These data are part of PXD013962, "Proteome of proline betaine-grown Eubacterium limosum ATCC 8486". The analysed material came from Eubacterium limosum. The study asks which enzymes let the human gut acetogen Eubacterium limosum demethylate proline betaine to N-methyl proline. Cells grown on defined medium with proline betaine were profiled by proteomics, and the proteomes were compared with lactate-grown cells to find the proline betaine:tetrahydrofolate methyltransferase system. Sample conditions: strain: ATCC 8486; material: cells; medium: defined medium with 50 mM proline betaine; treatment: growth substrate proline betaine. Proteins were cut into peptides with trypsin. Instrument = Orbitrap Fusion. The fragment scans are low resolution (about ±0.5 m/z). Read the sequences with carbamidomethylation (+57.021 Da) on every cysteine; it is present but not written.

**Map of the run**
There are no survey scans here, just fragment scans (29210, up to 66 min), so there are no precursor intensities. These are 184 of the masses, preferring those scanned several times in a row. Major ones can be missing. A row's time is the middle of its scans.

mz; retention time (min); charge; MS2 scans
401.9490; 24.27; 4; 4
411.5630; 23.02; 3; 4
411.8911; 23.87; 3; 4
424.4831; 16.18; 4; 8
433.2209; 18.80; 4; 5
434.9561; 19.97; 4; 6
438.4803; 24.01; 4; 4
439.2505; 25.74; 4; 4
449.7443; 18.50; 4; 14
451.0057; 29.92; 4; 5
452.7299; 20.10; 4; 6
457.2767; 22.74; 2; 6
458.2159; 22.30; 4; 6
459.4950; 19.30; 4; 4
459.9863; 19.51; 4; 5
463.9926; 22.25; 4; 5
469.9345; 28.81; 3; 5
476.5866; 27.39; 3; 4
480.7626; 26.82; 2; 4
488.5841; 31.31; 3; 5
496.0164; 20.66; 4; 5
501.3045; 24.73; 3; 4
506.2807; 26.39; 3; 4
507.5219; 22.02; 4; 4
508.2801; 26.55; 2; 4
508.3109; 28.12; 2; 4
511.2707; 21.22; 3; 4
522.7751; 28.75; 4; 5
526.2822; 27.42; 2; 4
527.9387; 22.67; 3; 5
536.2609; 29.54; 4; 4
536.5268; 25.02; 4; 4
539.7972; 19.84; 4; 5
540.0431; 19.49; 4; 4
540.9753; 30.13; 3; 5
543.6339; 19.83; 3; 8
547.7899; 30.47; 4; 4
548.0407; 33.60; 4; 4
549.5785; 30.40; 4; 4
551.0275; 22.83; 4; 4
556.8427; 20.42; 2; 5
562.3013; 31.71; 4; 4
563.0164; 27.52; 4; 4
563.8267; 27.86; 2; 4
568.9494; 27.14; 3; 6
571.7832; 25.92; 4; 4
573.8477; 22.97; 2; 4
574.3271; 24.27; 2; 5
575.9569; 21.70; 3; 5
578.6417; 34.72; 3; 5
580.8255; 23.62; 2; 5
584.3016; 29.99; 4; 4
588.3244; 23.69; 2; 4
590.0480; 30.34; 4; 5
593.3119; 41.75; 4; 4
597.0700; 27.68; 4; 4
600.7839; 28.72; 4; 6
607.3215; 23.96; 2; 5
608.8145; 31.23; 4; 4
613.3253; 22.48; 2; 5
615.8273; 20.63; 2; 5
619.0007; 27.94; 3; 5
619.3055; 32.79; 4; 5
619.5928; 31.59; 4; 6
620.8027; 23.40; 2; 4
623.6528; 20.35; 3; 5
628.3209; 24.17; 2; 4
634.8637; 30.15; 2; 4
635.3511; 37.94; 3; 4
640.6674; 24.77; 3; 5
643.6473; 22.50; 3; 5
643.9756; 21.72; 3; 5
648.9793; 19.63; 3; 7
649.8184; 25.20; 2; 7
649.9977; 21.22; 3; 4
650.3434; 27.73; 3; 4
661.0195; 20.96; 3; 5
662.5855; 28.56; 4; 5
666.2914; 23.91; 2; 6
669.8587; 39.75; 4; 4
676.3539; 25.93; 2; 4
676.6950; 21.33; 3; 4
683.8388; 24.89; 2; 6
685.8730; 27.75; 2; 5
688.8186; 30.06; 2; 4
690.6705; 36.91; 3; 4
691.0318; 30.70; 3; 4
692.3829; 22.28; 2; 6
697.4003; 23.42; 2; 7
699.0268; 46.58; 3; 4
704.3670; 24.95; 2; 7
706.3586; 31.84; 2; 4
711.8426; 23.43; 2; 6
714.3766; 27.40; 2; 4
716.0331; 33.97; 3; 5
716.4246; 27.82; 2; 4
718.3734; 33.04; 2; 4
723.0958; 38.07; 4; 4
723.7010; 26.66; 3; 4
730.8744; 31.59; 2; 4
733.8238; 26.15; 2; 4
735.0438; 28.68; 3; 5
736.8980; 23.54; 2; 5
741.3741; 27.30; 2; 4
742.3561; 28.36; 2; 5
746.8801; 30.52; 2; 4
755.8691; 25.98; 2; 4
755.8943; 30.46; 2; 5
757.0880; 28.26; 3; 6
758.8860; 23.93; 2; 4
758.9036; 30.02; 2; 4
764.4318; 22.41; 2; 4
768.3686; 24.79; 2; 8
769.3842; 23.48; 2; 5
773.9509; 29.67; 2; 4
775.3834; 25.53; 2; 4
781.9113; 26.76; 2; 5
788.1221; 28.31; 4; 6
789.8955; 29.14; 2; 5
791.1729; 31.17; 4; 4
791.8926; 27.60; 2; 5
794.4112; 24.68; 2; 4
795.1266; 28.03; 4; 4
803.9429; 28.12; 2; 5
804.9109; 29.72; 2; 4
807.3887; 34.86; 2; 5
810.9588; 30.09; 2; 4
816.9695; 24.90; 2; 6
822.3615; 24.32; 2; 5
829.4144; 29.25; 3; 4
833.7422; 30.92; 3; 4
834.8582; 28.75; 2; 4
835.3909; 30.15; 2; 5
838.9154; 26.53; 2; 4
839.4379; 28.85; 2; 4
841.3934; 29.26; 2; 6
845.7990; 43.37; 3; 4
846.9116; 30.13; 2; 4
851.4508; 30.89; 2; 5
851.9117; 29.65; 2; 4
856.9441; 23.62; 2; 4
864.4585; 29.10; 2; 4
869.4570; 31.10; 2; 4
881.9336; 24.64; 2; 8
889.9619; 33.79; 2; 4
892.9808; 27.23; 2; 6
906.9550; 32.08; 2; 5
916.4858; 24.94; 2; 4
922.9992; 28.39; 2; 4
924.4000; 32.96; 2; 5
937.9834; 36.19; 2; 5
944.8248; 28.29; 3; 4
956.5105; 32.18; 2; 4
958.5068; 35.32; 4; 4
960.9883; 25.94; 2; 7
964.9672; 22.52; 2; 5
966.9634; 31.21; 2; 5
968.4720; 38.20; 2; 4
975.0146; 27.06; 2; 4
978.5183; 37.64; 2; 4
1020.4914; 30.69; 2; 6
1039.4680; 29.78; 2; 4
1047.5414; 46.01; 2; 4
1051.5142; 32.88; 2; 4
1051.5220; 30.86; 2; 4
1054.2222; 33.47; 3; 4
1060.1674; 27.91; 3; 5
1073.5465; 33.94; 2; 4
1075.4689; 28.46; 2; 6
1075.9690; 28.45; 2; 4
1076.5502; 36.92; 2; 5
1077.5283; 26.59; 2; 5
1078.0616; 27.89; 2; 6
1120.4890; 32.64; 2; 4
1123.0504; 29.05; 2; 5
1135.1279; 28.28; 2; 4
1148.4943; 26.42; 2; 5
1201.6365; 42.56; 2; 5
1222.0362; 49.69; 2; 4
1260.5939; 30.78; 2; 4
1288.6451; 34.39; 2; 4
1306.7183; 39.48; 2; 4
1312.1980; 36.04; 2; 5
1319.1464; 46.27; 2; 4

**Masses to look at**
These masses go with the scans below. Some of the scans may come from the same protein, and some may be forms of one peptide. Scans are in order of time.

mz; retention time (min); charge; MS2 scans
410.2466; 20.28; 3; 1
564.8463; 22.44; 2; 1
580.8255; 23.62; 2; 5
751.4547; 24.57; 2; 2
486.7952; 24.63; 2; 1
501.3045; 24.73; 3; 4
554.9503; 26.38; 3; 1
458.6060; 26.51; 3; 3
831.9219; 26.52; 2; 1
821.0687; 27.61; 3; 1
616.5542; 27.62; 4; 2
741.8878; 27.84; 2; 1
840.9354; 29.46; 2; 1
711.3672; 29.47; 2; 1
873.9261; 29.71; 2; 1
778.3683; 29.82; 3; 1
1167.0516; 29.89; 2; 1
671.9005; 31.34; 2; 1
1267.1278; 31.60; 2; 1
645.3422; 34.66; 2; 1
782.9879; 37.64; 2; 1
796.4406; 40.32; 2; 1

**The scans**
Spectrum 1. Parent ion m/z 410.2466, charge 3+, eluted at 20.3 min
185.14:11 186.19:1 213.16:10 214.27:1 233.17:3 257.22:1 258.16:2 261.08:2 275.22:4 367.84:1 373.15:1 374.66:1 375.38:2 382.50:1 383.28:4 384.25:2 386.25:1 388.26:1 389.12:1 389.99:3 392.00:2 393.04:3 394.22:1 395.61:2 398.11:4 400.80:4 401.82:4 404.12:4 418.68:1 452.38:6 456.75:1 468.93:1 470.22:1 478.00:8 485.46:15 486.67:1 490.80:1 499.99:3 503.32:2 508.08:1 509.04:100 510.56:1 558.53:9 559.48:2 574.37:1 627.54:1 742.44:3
Suggested sequence: IVLTGNKLDQK - 99%
Protein: Large ribosomal subunit protein uL13 (rplM, A0AAC9W2N6)
Fragment annotation: 185.14 a2, 213.16 b2, 258.16 y2-NH3, 275.22 y2, 401.82 y7 2+, 452.38 y8 2+, 478.00 b9 2+, 485.46 y4-H2O, 499.99 y9-H2O 2+, 509.04 y9 2+, 558.53 y10 2+

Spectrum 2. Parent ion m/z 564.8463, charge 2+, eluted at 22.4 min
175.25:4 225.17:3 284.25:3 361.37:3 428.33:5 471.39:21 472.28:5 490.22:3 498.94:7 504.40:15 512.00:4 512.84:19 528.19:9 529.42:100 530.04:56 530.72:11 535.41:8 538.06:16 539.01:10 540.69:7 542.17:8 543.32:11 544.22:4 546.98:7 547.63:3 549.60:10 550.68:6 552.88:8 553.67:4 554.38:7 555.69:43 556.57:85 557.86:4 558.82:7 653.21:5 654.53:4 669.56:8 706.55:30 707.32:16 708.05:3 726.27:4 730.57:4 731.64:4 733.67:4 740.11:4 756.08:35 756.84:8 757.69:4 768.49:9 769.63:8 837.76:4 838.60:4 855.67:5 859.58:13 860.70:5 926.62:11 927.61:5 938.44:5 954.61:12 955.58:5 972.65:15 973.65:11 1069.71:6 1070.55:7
Suggested sequence: RISVNVVSVR - 98%
Protein: Alkaline-shock protein (B2M23_10070, A0AAC9W3B1)
Fragment annotation: 175.25 y1, 361.37 y3, 555.69 prec-H2O 2+, 669.56 b6, 768.49 b7, 838.60 b8-NH3, 855.67 b8, 859.58 y8, 860.70 y8 13C, 926.62 a9, 954.61 b9, 972.65 y9, 973.65 y9 13C

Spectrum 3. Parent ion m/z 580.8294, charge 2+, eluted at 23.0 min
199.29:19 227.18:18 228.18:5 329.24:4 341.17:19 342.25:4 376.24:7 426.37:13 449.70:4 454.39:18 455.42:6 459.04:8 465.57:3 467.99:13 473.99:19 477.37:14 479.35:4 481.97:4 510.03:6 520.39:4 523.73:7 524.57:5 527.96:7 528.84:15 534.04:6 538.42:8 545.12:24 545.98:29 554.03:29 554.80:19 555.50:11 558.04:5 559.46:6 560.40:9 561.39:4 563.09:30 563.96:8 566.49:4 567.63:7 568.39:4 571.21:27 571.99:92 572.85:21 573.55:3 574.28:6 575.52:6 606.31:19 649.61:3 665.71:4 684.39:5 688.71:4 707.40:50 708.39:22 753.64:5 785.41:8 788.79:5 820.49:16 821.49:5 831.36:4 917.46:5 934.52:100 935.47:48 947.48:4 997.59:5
Suggested sequence: IINLTETTQK - 99%
Protein: site-specific DNA-methyltransferase (adenine-specific) (PTZ04_06000, A0ABT5UPL9)
Fragment annotation: 199.29 a2, 227.18 b2, 341.17 b3, 376.24 y3, 426.37 a4, 454.39 b4, 455.42 b4 13C, 467.99 y8 2+, 477.37 y4, 538.42 b5-NH3, 555.50 b5, 571.99 prec-H2O 2+, 606.31 y5, 684.39 b6, 707.40 y6, 708.39 y6 13C, 785.41 b7, 820.49 y7, 821.49 y7 13C, 917.46 y8-NH3, 934.52 y8, 935.47 y8 13C, 997.59 b9-NH3

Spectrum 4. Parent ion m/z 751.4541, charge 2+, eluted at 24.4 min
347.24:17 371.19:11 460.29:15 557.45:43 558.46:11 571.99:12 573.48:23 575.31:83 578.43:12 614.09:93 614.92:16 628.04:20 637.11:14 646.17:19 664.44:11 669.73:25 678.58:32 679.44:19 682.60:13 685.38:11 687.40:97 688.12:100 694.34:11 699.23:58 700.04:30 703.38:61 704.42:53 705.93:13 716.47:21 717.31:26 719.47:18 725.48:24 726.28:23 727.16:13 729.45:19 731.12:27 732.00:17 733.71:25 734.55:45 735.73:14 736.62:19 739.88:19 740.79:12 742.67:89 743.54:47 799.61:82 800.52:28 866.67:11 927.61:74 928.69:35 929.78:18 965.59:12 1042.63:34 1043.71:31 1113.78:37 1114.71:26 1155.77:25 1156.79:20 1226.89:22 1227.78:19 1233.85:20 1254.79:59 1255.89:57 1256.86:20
Suggested sequence: KFLADKPELLVTK - 99%
Protein: Large ribosomal subunit protein uL13 (rplM, A0AAC9W2N6)
Fragment annotation: 347.24 y3, 371.19 b3-H2O, 460.29 b4 or y4, 557.45 y10 2+, 573.48 y5, 575.31 b5, 614.09 y11 2+, 628.04 b11 2+, 678.58 b12 2+ or y12-H2O 2+, 685.38 b6-H2O or y6-NH3, 687.40 y12 2+, 703.38 b6, 742.67 prec-H2O 2+, 799.61 y7, 927.61 y8, 928.69 y8 13C, 1042.63 y9, 1113.78 y10, 1114.71 y10 13C, 1155.77 b10, 1156.79 b10 13C, 1226.89 y11, 1227.78 y11 13C, 1254.79 b11, 1255.89 b11 13C

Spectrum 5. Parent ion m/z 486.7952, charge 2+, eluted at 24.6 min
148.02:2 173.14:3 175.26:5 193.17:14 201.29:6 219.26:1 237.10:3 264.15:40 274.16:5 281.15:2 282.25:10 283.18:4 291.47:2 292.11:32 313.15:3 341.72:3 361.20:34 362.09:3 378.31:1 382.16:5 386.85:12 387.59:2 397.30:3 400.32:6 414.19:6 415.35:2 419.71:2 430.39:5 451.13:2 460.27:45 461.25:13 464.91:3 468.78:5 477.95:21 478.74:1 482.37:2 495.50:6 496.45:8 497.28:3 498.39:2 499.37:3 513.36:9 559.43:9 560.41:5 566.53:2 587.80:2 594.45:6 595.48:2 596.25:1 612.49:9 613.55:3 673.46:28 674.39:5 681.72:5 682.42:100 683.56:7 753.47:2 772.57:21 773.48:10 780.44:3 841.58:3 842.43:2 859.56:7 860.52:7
Against scan 2, the neutral mass is about 156.10 Da lighter. Recurring here: scan 2's y1, y3 and y8. Shifted by that mass: scan 2's b6 to 513.36 (b5 here), b7 to 612.49 (b6 here).
Suggested sequence: ISVNVVSVR - 99%
Protein: Alkaline-shock protein (B2M23_10070, A0AAC9W3B1)
Fragment annotation: 173.14 a2, 175.26 y1, 201.29 b2, 274.16 y2, 282.25 b3-H2O, 361.20 y3, 362.09 y3 13C, 386.85 y7 2+, 397.30 b4-NH3, 414.19 b4, 415.35 b4 13C, 460.27 y4, 461.25 y4 13C, 477.95 prec-H2O 2+, 496.45 b5-NH3, 497.28 b5-NH3 13C, 513.36 b5, 559.43 y5, 594.45 b6-H2O, 612.49 b6, 613.55 b6 13C, 673.46 y6, 674.39 y6 13C, 682.42 b7-NH3, 683.56 b7-NH3 13C, 772.57 y7, 773.48 y7 13C, 780.44 b8-H2O, 841.58 y8-H2O, 859.56 y8

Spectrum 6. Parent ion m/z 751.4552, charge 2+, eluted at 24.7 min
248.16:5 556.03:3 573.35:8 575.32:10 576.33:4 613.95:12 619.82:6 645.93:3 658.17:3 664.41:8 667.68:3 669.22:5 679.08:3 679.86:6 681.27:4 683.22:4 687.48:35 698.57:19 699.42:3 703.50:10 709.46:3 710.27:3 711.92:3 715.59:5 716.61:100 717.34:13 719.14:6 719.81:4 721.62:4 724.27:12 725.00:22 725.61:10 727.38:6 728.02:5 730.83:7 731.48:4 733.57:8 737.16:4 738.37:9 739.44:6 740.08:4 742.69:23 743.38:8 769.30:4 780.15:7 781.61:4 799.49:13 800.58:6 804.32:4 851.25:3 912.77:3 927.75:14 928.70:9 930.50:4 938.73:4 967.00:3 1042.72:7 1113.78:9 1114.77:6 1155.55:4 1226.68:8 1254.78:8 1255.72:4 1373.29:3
The same precursor as scan 4 and at about the same time. Recurring here: that scan's b10, b11, y5, y7, y8, y10, y11 2+ and y12 2+.
Suggested sequence: KFLADKPELLVTK - 99%
Protein: Large ribosomal subunit protein uL13 (rplM, A0AAC9W2N6)
Fragment annotation: 573.35 y5, 575.32 b5, 576.33 b5 13C, 613.95 y11 2+, 687.48 y12 2+, 703.50 b6, 742.69 prec-H2O 2+, 781.61 y7-H2O, 799.49 y7, 927.75 y8, 928.70 y8 13C, 1113.78 y10, 1114.77 y10 13C, 1155.55 b10, 1254.78 b11, 1255.72 b11 13C

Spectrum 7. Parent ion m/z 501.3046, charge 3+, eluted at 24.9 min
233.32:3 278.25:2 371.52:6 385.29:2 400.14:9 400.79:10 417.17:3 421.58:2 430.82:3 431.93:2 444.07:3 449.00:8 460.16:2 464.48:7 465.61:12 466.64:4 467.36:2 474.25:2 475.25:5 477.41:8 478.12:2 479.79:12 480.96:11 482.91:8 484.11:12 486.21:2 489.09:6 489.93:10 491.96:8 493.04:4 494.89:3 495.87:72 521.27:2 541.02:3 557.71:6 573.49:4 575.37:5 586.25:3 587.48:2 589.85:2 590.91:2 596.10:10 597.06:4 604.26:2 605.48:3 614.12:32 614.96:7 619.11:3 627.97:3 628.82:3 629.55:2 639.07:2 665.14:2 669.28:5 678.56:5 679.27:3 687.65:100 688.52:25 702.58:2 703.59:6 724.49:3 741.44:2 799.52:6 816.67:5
Same neutral mass as scan 4, in a different charge state and at about the same time. The peaks in common include that scan's b5, b6, y5, y7, y11 2+ and y12 2+.
Suggested sequence: KFLADKPELLVTK - 99%
Protein: Large ribosomal subunit protein uL13 (rplM, A0AAC9W2N6)
Fragment annotation: 400.14 y7 2+, 465.61 b8 2+, 573.49 y5, 575.37 b5, 614.12 y11 2+, 687.65 y12 2+, 702.58 y6, 703.59 b6, 799.52 y7

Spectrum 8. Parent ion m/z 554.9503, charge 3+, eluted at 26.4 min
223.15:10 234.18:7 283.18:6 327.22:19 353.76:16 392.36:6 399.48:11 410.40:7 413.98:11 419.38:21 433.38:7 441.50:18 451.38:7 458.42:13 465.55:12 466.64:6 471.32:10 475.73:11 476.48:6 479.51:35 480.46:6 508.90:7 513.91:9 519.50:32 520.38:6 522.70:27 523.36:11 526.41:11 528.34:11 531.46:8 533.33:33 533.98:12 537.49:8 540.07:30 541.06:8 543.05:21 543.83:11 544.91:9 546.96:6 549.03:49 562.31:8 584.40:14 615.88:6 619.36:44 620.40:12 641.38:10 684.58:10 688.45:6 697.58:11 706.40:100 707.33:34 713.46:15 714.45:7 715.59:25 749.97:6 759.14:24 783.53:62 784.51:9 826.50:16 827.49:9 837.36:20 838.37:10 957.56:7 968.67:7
Suggested sequence: GKDGLIEIMSGEQASK - 99%
Protein: Alkaline-shock protein (B2M23_10070, A0AAC9W3B1)
Fragment annotation: 234.18 y2, 283.18 b3-H2O, 353.76 y7 2+, 410.40 y8-H2O 2+, 413.98 b8 2+, 419.38 y8 2+, 433.38 y4, 471.32 b5, 475.73 y9 2+, 479.51 b9 2+, 513.91 b10-H2O 2+, 522.70 b10 2+, 531.46 y10-H2O 2+, 540.07 y10 2+, 549.03 prec-H2O 3+, 562.31 y5, 584.40 b6, 615.88 b12 2+, 619.36 y6, 620.40 y6 13C, 688.45 y7-H2O, 706.40 y7, 707.33 y7 13C, 713.46 b7, 714.45 b7 13C, 715.59 b14 2+, 749.97 b15-H2O 2+, 759.14 b15 2+, 826.50 b8, 827.49 b8 13C, 837.36 y8, 838.37 y8 13C, 957.56 b9

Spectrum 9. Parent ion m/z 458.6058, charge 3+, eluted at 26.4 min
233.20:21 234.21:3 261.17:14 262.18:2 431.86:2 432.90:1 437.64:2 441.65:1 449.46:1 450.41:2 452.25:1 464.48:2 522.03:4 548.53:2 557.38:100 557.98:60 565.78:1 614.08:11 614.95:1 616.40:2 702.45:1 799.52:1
Relative to scan 7, the neutral mass is about 128.10 Da lighter. Shared peaks include that scan's y6, y7 and y11 2+.
Suggested sequence: FLADKPELLVTK - 99%
Protein: Large ribosomal subunit protein uL13 (rplM, A0AAC9W2N6)
Fragment annotation: 233.20 a2, 261.17 b2, 522.03 y9 2+, 548.53 y10-H2O 2+, 557.38 y10 2+, 614.08 y11 2+, 702.45 y6, 799.52 y7

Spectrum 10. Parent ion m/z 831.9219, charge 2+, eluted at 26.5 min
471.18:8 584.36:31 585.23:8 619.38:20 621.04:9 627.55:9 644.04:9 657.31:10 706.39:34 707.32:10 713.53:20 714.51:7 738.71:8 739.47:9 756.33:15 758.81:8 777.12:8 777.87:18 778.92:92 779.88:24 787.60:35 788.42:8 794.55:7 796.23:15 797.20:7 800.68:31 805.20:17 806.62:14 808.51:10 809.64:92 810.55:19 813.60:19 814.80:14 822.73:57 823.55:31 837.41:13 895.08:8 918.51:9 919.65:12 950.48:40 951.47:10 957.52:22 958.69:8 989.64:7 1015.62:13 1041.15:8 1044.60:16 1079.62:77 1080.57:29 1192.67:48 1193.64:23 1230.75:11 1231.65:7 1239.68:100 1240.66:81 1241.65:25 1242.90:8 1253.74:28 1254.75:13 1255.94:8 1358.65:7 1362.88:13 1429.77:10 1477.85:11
Same neutral mass as scan 8, at another charge and at about the same time. Shared peaks include scan 8's b5, b6, b7, b9, y6, y7 and y8.
Suggested sequence: GKDGLIEIMSGEQASK - 99%
Protein: Alkaline-shock protein (B2M23_10070, A0AAC9W3B1)
Fragment annotation: 471.18 b5, 584.36 b6, 585.23 b6 13C, 619.38 y6, 706.39 y7, 707.32 y7 13C, 713.53 b7, 714.51 b7 13C, 739.47 y14 2+, 794.55 y15-H2O 2+, 808.51 b8-H2O, 822.73 prec-H2O 2+, 837.41 y8, 950.48 y9, 951.47 y9 13C, 957.52 b9, 958.69 b9 13C, 1044.60 b10, 1079.62 y10, 1080.57 y10 13C, 1192.67 y11, 1193.64 y11 13C, 1230.75 b12, 1231.65 b12 13C, 1358.65 b13, 1362.88 y13, 1429.77 b14, 1477.85 y14

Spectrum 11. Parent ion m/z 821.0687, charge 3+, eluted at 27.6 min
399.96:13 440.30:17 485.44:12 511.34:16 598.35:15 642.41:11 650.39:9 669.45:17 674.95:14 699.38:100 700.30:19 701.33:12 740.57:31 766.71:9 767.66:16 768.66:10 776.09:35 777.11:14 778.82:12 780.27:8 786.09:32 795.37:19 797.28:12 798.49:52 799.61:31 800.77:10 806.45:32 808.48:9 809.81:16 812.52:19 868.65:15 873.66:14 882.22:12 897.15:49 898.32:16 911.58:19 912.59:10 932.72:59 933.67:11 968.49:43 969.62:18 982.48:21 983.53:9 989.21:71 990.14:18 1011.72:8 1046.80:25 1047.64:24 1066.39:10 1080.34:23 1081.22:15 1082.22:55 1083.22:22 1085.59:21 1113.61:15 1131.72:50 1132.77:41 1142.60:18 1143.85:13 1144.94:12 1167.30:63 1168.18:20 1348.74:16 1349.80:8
Suggested sequence: KAVADIAGNAAMGCYGLVGMAHQR - 99%
Protein: Alkaline-shock protein (B2M23_10070, A0AAC9W3B1)
Fragment annotation: 399.96 y7 2+, 440.30 y3, 485.44 b5, 511.34 y4, 598.35 b6 or y17 3+, 642.41 y5, 669.45 b7, 674.95 y12 2+, 699.38 y6, 700.30 y6 13C, 740.57 y13 2+, 776.09 y14 2+ or b16 2+, 798.49 y7, 799.61 y7 13C, 812.52 a9, 868.65 y16 2+, 882.22 b18 2+, 897.15 y17 2+, 911.58 y8 or b10, 932.72 y18 2+, 968.49 y9, 969.62 y9 13C, 989.21 y19 2+, 1011.72 b21 2+, 1046.80 y20 2+, 1080.34 b22 2+, 1082.22 y21 2+, 1113.61 b12, 1131.72 y10 or y22 2+, 1167.30 y23 2+, 1348.74 y12, 1349.80 y12 13C

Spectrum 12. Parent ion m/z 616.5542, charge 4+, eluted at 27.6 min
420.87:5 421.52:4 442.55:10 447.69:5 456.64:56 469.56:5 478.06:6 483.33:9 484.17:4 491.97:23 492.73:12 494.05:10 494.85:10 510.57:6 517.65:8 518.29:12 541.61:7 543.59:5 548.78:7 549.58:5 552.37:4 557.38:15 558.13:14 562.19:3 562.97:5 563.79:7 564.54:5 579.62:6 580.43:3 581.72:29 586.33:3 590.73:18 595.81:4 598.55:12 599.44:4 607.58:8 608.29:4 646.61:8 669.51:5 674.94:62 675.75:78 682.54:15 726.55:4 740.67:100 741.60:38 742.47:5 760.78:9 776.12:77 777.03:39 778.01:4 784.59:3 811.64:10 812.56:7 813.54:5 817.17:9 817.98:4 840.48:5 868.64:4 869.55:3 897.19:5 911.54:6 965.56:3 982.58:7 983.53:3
Suggested sequence: KAVADIAGNAAMGCYGLVGMAHQR via the M+2 peak - 90%
Protein: Alkaline-shock protein (B2M23_10070, A0AAC9W3B1)
Fragment annotation: 456.64 b10 2+ or y8 2+, 491.97 b11 2+, 494.05 y13 3+ or y4-NH3, 557.38 b12 2+, 598.55 b6 or y17 3+, 646.61 y11 2+, 669.51 b7, 674.94 y12 2+, 726.55 b8, 740.67 y13 2+, 776.12 y14 2+ or b16 2+, 811.64 y15 2+, 840.48 b9, 982.58 b11, 983.53 b11 13C

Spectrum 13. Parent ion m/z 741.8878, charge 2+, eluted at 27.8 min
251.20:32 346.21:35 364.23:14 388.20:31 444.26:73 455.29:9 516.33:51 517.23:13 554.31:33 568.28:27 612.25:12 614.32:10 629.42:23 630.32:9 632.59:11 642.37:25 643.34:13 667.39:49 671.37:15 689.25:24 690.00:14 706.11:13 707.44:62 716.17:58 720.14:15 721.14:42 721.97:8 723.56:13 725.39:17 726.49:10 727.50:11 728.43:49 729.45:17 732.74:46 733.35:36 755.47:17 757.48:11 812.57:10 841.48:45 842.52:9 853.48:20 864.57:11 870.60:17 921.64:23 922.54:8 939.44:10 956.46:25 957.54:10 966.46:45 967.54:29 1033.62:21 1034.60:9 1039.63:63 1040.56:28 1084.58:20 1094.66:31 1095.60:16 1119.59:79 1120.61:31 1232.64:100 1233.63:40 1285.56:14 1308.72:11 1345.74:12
Suggested sequence: HLIYDIGGGIPGDR - 90%
Protein: NADH dehydrogenase (B2M23_16040, A0AAC9W4I4)
Fragment annotation: 251.20 b2, 346.21 b3-H2O, 364.23 b3, 444.26 y4, 614.32 y6, 642.37 b5, 643.34 b5 13C, 671.37 y7, 727.50 a6, 728.43 y8, 729.45 y8 13C, 732.74 prec-H2O 2+, 755.47 b6, 812.57 b7, 841.48 y9, 842.52 y9 13C, 956.46 y10, 957.54 y10 13C, 1039.63 b10, 1040.56 b10 13C, 1119.59 y11, 1120.61 y11 13C, 1232.64 y12, 1233.63 y12 13C, 1308.72 b13, 1345.74 y13

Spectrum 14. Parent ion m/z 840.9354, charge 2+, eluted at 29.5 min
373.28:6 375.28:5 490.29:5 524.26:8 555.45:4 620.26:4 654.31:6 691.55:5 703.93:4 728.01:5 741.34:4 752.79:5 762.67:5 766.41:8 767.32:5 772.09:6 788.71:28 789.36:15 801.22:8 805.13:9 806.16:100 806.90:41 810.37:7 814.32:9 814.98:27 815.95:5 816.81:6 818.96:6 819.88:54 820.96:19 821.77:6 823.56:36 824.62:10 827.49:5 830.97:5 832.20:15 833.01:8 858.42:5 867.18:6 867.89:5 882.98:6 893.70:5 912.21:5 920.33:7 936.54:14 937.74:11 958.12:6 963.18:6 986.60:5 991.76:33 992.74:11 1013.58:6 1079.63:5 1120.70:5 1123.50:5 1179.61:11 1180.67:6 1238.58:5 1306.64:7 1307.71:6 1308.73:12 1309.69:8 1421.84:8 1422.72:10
Suggested sequence: MKIENELGYIDISR - 99%
Protein: Alkaline-shock protein (B2M23_10070, A0AAC9W3B1)
Fragment annotation: 373.28 b3, 375.28 y3, 490.29 y4, 766.41 y6, 767.32 y6 13C, 823.56 y7, 824.62 y7 13C, 832.20 prec-H2O 2+, 858.42 b7, 936.54 y8, 1179.61 y10, 1180.67 y10 13C, 1306.64 b11, 1307.71 b11 13C, 1308.73 y11, 1309.69 y11 13C, 1421.84 y12

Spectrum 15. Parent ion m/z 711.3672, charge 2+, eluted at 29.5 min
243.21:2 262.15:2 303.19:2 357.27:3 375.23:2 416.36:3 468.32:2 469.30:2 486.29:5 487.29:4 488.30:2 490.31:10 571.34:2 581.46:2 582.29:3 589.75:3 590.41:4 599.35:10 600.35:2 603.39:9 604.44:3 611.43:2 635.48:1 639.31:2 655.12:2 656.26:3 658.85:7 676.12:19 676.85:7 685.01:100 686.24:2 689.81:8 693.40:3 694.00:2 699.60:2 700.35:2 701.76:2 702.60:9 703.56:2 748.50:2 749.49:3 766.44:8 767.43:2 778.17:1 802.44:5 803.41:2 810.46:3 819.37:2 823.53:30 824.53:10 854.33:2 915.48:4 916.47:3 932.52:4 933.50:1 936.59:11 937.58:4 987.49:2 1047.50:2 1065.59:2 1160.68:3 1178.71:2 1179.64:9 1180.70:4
Against scan 14, the neutral mass is about 259.14 Da lighter. The peaks in common include that scan's y3, y4, y6, y7, y8 and y10. Shifted by that mass: that scan's b7 to 599.35 (b5 here).
Suggested sequence: IENELGYIDISR - 99%
Protein: Alkaline-shock protein (B2M23_10070, A0AAC9W3B1)
Fragment annotation: 243.21 b2, 262.15 y2, 375.23 y3, 486.29 b4, 490.31 y4, 571.34 a5, 582.29 b5-NH3, 590.41 y10 2+, 599.35 b5, 600.35 b5 13C, 603.39 y5, 604.44 y5 13C, 639.31 b6-NH3, 656.26 b6, 702.60 prec-H2O 2+, 748.50 y6-H2O, 749.49 y6-NH3, 766.44 y6, 767.43 y6 13C, 802.44 b7-NH3, 803.41 b7-NH3 13C, 819.37 b7, 823.53 y7, 824.53 y7 13C, 915.48 b8-NH3, 932.52 b8, 933.50 b8 13C, 936.59 y8, 937.58 y8 13C, 1065.59 y9, 1160.68 b10, 1179.64 y10, 1180.70 y10 13C

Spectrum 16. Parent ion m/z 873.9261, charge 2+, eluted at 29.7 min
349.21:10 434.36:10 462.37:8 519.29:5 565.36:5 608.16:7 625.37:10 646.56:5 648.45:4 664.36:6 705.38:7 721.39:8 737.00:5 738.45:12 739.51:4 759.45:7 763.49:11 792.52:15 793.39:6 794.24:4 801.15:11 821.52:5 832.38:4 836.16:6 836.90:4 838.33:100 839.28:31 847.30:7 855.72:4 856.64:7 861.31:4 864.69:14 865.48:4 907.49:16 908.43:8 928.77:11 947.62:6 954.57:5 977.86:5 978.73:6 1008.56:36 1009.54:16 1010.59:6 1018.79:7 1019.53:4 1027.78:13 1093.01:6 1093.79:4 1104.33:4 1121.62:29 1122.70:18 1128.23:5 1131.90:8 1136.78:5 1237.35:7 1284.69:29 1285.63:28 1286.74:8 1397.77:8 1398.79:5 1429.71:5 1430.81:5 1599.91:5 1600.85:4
Suggested sequence: not identified

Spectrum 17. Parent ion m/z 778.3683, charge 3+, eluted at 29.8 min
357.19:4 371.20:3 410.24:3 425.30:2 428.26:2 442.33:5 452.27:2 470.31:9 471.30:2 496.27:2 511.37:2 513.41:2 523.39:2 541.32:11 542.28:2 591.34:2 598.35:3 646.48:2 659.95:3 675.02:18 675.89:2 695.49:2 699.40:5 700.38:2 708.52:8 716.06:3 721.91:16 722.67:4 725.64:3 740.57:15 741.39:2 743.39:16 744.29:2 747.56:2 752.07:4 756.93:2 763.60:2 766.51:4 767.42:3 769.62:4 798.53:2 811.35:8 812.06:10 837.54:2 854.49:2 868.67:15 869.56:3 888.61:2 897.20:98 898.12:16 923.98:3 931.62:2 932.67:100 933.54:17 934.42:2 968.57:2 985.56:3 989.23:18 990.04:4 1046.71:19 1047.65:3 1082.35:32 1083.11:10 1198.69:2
Compared with scan 11, the neutral mass is about 128.10 Da lighter. Shared peaks include scan 11's y12 2+, y13 2+, y16 2+, y17 2+, y18 2+, y19 2+, y20 2+ and y21 2+. Shifted by that mass: that scan's b5 to 357.19 (b4 here), b7 to 541.32 (b6 here), b12 to 985.56 (b11 here).
Suggested sequence: AVADIAGNAAMGCYGLVGMAHQR - 99%
Protein: Alkaline-shock protein (B2M23_10070, A0AAC9W3B1)
Fragment annotation: 357.19 b4, 442.33 a5, 452.27 b5-H2O, 470.31 b5, 471.30 b5 13C, 511.37 y4, 541.32 b6, 542.28 b6 13C, 598.35 b7, 675.02 y12 2+, 699.40 y6, 700.38 y6 13C, 721.91 y21 3+, 740.57 y13 2+, 811.35 y15 2+, 868.67 y16 2+, 897.20 y17 2+, 932.67 y18 2+, 968.57 y9, 985.56 b11, 989.23 y19 2+, 1046.71 y20 2+, 1082.35 y21 2+

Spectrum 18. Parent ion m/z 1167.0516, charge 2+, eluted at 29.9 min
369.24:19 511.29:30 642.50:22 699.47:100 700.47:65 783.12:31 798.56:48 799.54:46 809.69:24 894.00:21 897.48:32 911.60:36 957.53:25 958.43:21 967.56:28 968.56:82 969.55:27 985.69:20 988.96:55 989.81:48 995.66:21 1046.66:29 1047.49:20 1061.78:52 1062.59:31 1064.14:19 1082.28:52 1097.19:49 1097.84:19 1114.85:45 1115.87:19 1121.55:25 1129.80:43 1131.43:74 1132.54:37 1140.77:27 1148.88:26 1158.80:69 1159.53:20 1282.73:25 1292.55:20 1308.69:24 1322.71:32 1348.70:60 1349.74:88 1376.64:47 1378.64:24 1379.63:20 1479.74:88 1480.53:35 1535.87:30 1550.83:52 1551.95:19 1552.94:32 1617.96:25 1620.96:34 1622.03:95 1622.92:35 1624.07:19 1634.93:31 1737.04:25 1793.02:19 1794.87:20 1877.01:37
Same neutral mass as scan 17, in a different charge state and at about the same time. The peaks in common include that scan's b11, y4, y6, y9, y19 2+, y20 2+ and y21 2+.
Suggested sequence: AVADIAGNAAMGCYGLVGMAHQR - 99%
Protein: Alkaline-shock protein (B2M23_10070, A0AAC9W3B1)
Fragment annotation: 511.29 y4, 642.50 y5, 699.47 y6, 798.56 y7, 911.60 y8, 967.56 b11-H2O, 968.56 y9, 969.55 y9 13C, 985.69 b11, 988.96 y19 2+, 1046.66 y20 2+, 1082.28 y21 2+, 1348.70 y12, 1479.74 y13, 1535.87 b16, 1550.83 y14, 1551.95 y14 13C, 1622.03 y15, 1622.92 y15 13C, 1634.93 b17, 1793.02 y17

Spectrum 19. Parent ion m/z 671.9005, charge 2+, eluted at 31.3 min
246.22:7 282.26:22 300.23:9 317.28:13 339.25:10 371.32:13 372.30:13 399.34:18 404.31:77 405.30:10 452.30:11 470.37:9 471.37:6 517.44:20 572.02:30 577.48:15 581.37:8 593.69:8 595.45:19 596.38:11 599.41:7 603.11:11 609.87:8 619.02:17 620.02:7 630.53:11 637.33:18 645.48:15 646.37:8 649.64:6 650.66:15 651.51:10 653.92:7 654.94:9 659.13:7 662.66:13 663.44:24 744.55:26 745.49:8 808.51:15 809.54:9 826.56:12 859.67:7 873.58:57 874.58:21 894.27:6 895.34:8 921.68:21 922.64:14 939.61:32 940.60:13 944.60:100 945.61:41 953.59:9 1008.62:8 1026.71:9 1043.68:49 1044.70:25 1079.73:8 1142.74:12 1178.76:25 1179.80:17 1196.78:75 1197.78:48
Suggested sequence: ISVVAENIISAVK - 99%
Protein: Alkaline-shock protein (B2M23_10070, A0AAC9W3B1)
Fragment annotation: 246.22 y2, 282.26 b3-H2O, 300.23 b3, 317.28 y3, 371.32 a4, 399.34 b4, 404.31 y4, 405.30 y4 13C, 452.30 b5-H2O, 470.37 b5, 517.44 y5, 572.02 y11 2+, 581.37 b6-H2O, 599.41 b6, 630.53 y6, 744.55 y7, 745.49 y7 13C, 808.51 b8-H2O, 826.56 b8, 873.58 y8, 874.58 y8 13C, 921.68 b9-H2O, 939.61 b9, 940.60 b9 13C, 944.60 y9, 945.61 y9 13C, 1008.62 b10-H2O, 1026.71 b10, 1043.68 y10, 1044.70 y10 13C, 1079.73 b11-H2O, 1142.74 y11, 1178.76 b12-H2O, 1179.80 b12-H2O 13C, 1196.78 b12, 1197.78 b12 13C

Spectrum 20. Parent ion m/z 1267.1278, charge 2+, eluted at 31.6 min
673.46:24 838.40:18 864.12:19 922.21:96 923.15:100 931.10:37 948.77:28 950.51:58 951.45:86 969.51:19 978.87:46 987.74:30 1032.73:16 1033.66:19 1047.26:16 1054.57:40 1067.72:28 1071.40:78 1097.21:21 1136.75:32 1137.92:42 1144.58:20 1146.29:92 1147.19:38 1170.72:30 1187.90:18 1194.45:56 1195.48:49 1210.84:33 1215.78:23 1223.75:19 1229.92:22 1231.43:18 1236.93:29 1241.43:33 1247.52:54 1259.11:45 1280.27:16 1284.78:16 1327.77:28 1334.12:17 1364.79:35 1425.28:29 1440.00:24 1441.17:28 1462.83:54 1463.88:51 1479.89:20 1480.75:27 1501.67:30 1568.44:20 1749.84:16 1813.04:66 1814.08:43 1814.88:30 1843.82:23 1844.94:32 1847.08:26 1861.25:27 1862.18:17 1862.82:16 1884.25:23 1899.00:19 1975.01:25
Suggested sequence: NKPYFAPHVDCGDFVIIINADK - 99%
Protein: Large ribosomal subunit protein uL13 (rplM, A0AAC9W2N6)
Fragment annotation: 673.46 y6, 931.10 b16 2+, 987.74 b17 2+, 1032.73 y9, 1054.57 b9, 1136.75 b20 2+, 1146.29 y20 2+, 1259.11 prec-NH3 2+, 1364.79 y12, 1479.89 y13, 1501.67 b13, 1813.04 y16, 1814.08 y16 13C, 1843.82 b16-NH3, 1844.94 b16-NH3 13C

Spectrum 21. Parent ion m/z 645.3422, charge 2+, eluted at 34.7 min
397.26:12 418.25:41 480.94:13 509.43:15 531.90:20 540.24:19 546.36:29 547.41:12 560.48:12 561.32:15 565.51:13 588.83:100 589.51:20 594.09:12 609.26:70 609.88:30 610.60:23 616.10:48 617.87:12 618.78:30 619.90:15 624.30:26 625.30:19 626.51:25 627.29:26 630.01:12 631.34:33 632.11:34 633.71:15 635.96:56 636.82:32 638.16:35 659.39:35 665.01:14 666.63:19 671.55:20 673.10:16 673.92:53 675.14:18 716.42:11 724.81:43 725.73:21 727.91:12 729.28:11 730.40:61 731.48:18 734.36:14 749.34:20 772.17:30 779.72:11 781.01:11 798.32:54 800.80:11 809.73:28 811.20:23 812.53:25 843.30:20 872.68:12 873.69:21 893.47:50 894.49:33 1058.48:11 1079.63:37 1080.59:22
Suggested sequence: LPWYAIQWGR - 99%
Protein: site-specific DNA-methyltransferase (adenine-specific) (PTZ04_06000, A0ABT5UPL9)
Fragment annotation: 397.26 b3, 418.25 y3, 546.36 y4, 547.41 y4 13C, 588.83 y9 2+, 631.34 b5, 659.39 y5, 730.40 y6, 731.48 y6 13C, 893.47 y7, 894.49 y7 13C, 1058.48 b8, 1079.63 y8, 1080.59 y8 13C

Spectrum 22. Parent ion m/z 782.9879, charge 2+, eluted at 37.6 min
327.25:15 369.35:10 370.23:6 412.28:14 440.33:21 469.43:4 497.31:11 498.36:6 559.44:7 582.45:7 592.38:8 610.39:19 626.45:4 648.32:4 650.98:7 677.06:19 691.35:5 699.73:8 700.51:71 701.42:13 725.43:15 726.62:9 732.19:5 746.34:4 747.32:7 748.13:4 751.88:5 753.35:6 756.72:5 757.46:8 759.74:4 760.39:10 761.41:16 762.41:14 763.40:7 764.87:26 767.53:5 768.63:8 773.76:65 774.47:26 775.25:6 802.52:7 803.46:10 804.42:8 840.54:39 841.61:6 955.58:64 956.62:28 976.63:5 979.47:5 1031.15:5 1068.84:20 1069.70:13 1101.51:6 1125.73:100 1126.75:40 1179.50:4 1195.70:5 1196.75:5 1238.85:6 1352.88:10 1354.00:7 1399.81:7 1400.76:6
Suggested sequence: VIGGIGIDPALSLLVK - 99%
Protein: site-specific DNA-methyltransferase (adenine-specific) (PTZ04_06000, A0ABT5UPL9)
Fragment annotation: 327.25 b4, 412.28 a5, 440.33 b5, 497.31 b6, 559.44 y5, 582.45 a7, 592.38 b7-H2O, 610.39 b7, 648.32 y13 2+, 677.06 y14 2+, 725.43 b8, 726.62 b8 13C, 773.76 prec-H2O 2+, 840.54 y8, 841.61 y8 13C, 955.58 y9, 956.62 y9 13C, 1068.84 y10, 1069.70 y10 13C, 1125.73 y11, 1126.75 y11 13C, 1238.85 y12, 1352.88 y14, 1354.00 y14 13C

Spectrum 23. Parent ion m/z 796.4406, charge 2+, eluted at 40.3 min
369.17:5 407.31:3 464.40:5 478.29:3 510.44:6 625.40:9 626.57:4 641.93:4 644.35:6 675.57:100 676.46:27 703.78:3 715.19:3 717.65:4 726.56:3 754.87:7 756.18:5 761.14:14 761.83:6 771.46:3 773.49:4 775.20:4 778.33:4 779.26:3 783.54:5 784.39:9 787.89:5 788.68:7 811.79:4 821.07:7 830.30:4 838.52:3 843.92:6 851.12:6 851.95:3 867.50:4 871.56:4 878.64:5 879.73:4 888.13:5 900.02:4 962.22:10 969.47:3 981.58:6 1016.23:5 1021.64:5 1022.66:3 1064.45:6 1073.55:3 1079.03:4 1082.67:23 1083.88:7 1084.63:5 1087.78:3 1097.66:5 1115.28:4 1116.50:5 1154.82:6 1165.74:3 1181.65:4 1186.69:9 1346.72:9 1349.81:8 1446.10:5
Suggested sequence: ELPAVTDQIFAFLK - 99%
Protein: TIGR01906 family membrane protein (PTZ04_15190, A0ABT5URN4)
Fragment annotation: 407.31 y3, 478.29 y4, 510.44 b5, 625.40 y5, 626.57 y5 13C, 675.57 y12 2+, 726.56 b7, 981.58 y8, 1082.67 y9, 1097.66 b10-NH3, 1181.65 y10, 1349.81 y12

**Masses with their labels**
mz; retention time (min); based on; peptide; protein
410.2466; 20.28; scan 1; IVLTGNKLDQK; rplM
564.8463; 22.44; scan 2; RISVNVVSVR; Alkaline-shock protein (A0AAC9W3B1)
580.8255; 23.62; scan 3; IINLTETTQK; site-specific DNA-methyltransferase (adenine-specific) (A0ABT5UPL9)
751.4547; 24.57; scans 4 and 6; KFLADKPELLVTK; rplM
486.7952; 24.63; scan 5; ISVNVVSVR; Alkaline-shock protein (A0AAC9W3B1)
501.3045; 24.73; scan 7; KFLADKPELLVTK; rplM
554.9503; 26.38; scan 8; GKDGLIEIMSGEQASK; Alkaline-shock protein (A0AAC9W3B1)
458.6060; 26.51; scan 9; FLADKPELLVTK; rplM
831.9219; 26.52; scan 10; GKDGLIEIMSGEQASK; Alkaline-shock protein (A0AAC9W3B1)
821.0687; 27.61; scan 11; KAVADIAGNAAMGCYGLVGMAHQR; Alkaline-shock protein (A0AAC9W3B1)
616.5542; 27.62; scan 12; KAVADIAGNAAMGCYGLVGMAHQR via the M+2 peak; Alkaline-shock protein (A0AAC9W3B1)
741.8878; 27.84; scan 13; HLIYDIGGGIPGDR; NADH dehydrogenase (A0AAC9W4I4)
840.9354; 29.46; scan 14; MKIENELGYIDISR; Alkaline-shock protein (A0AAC9W3B1)
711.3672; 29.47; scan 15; IENELGYIDISR; Alkaline-shock protein (A0AAC9W3B1)
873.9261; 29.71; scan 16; not assigned; -
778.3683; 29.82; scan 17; AVADIAGNAAMGCYGLVGMAHQR; Alkaline-shock protein (A0AAC9W3B1)
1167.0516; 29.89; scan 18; AVADIAGNAAMGCYGLVGMAHQR; Alkaline-shock protein (A0AAC9W3B1)
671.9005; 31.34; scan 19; ISVVAENIISAVK; Alkaline-shock protein (A0AAC9W3B1)
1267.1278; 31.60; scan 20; NKPYFAPHVDCGDFVIIINADK; rplM
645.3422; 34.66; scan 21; LPWYAIQWGR; site-specific DNA-methyltransferase (adenine-specific) (A0ABT5UPL9)
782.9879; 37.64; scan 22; VIGGIGIDPALSLLVK; site-specific DNA-methyltransferase (adenine-specific) (A0ABT5UPL9)
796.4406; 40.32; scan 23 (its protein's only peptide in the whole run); ELPAVTDQIFAFLK; TIGR01906 family membrane protein (A0ABT5URN4) (rests on one peptide)

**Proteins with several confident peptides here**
- Scans 1, 4, 6, 7, 9 and 20: 4 peptides of Large ribosomal subunit protein uL13 (rplM, A0AAC9W2N6). These scans cover residues 43-75 and 94-106 of its 145 residues.
- Scans 2, 5, 8, 10, 11, 12, 14, 15, 17, 18 and 19: 8 peptides of Alkaline-shock protein (B2M23_10070, A0AAC9W3B1). These scans cover residues 1-54, 80-92 and 105-114 of its 115 residues.
- Scans 3, 21 and 22: 3 peptides of site-specific DNA-methyltransferase (adenine-specific) (PTZ04_06000, A0ABT5UPL9). These scans cover residues 332-347, 516-525 and 632-641 of its 672 residues.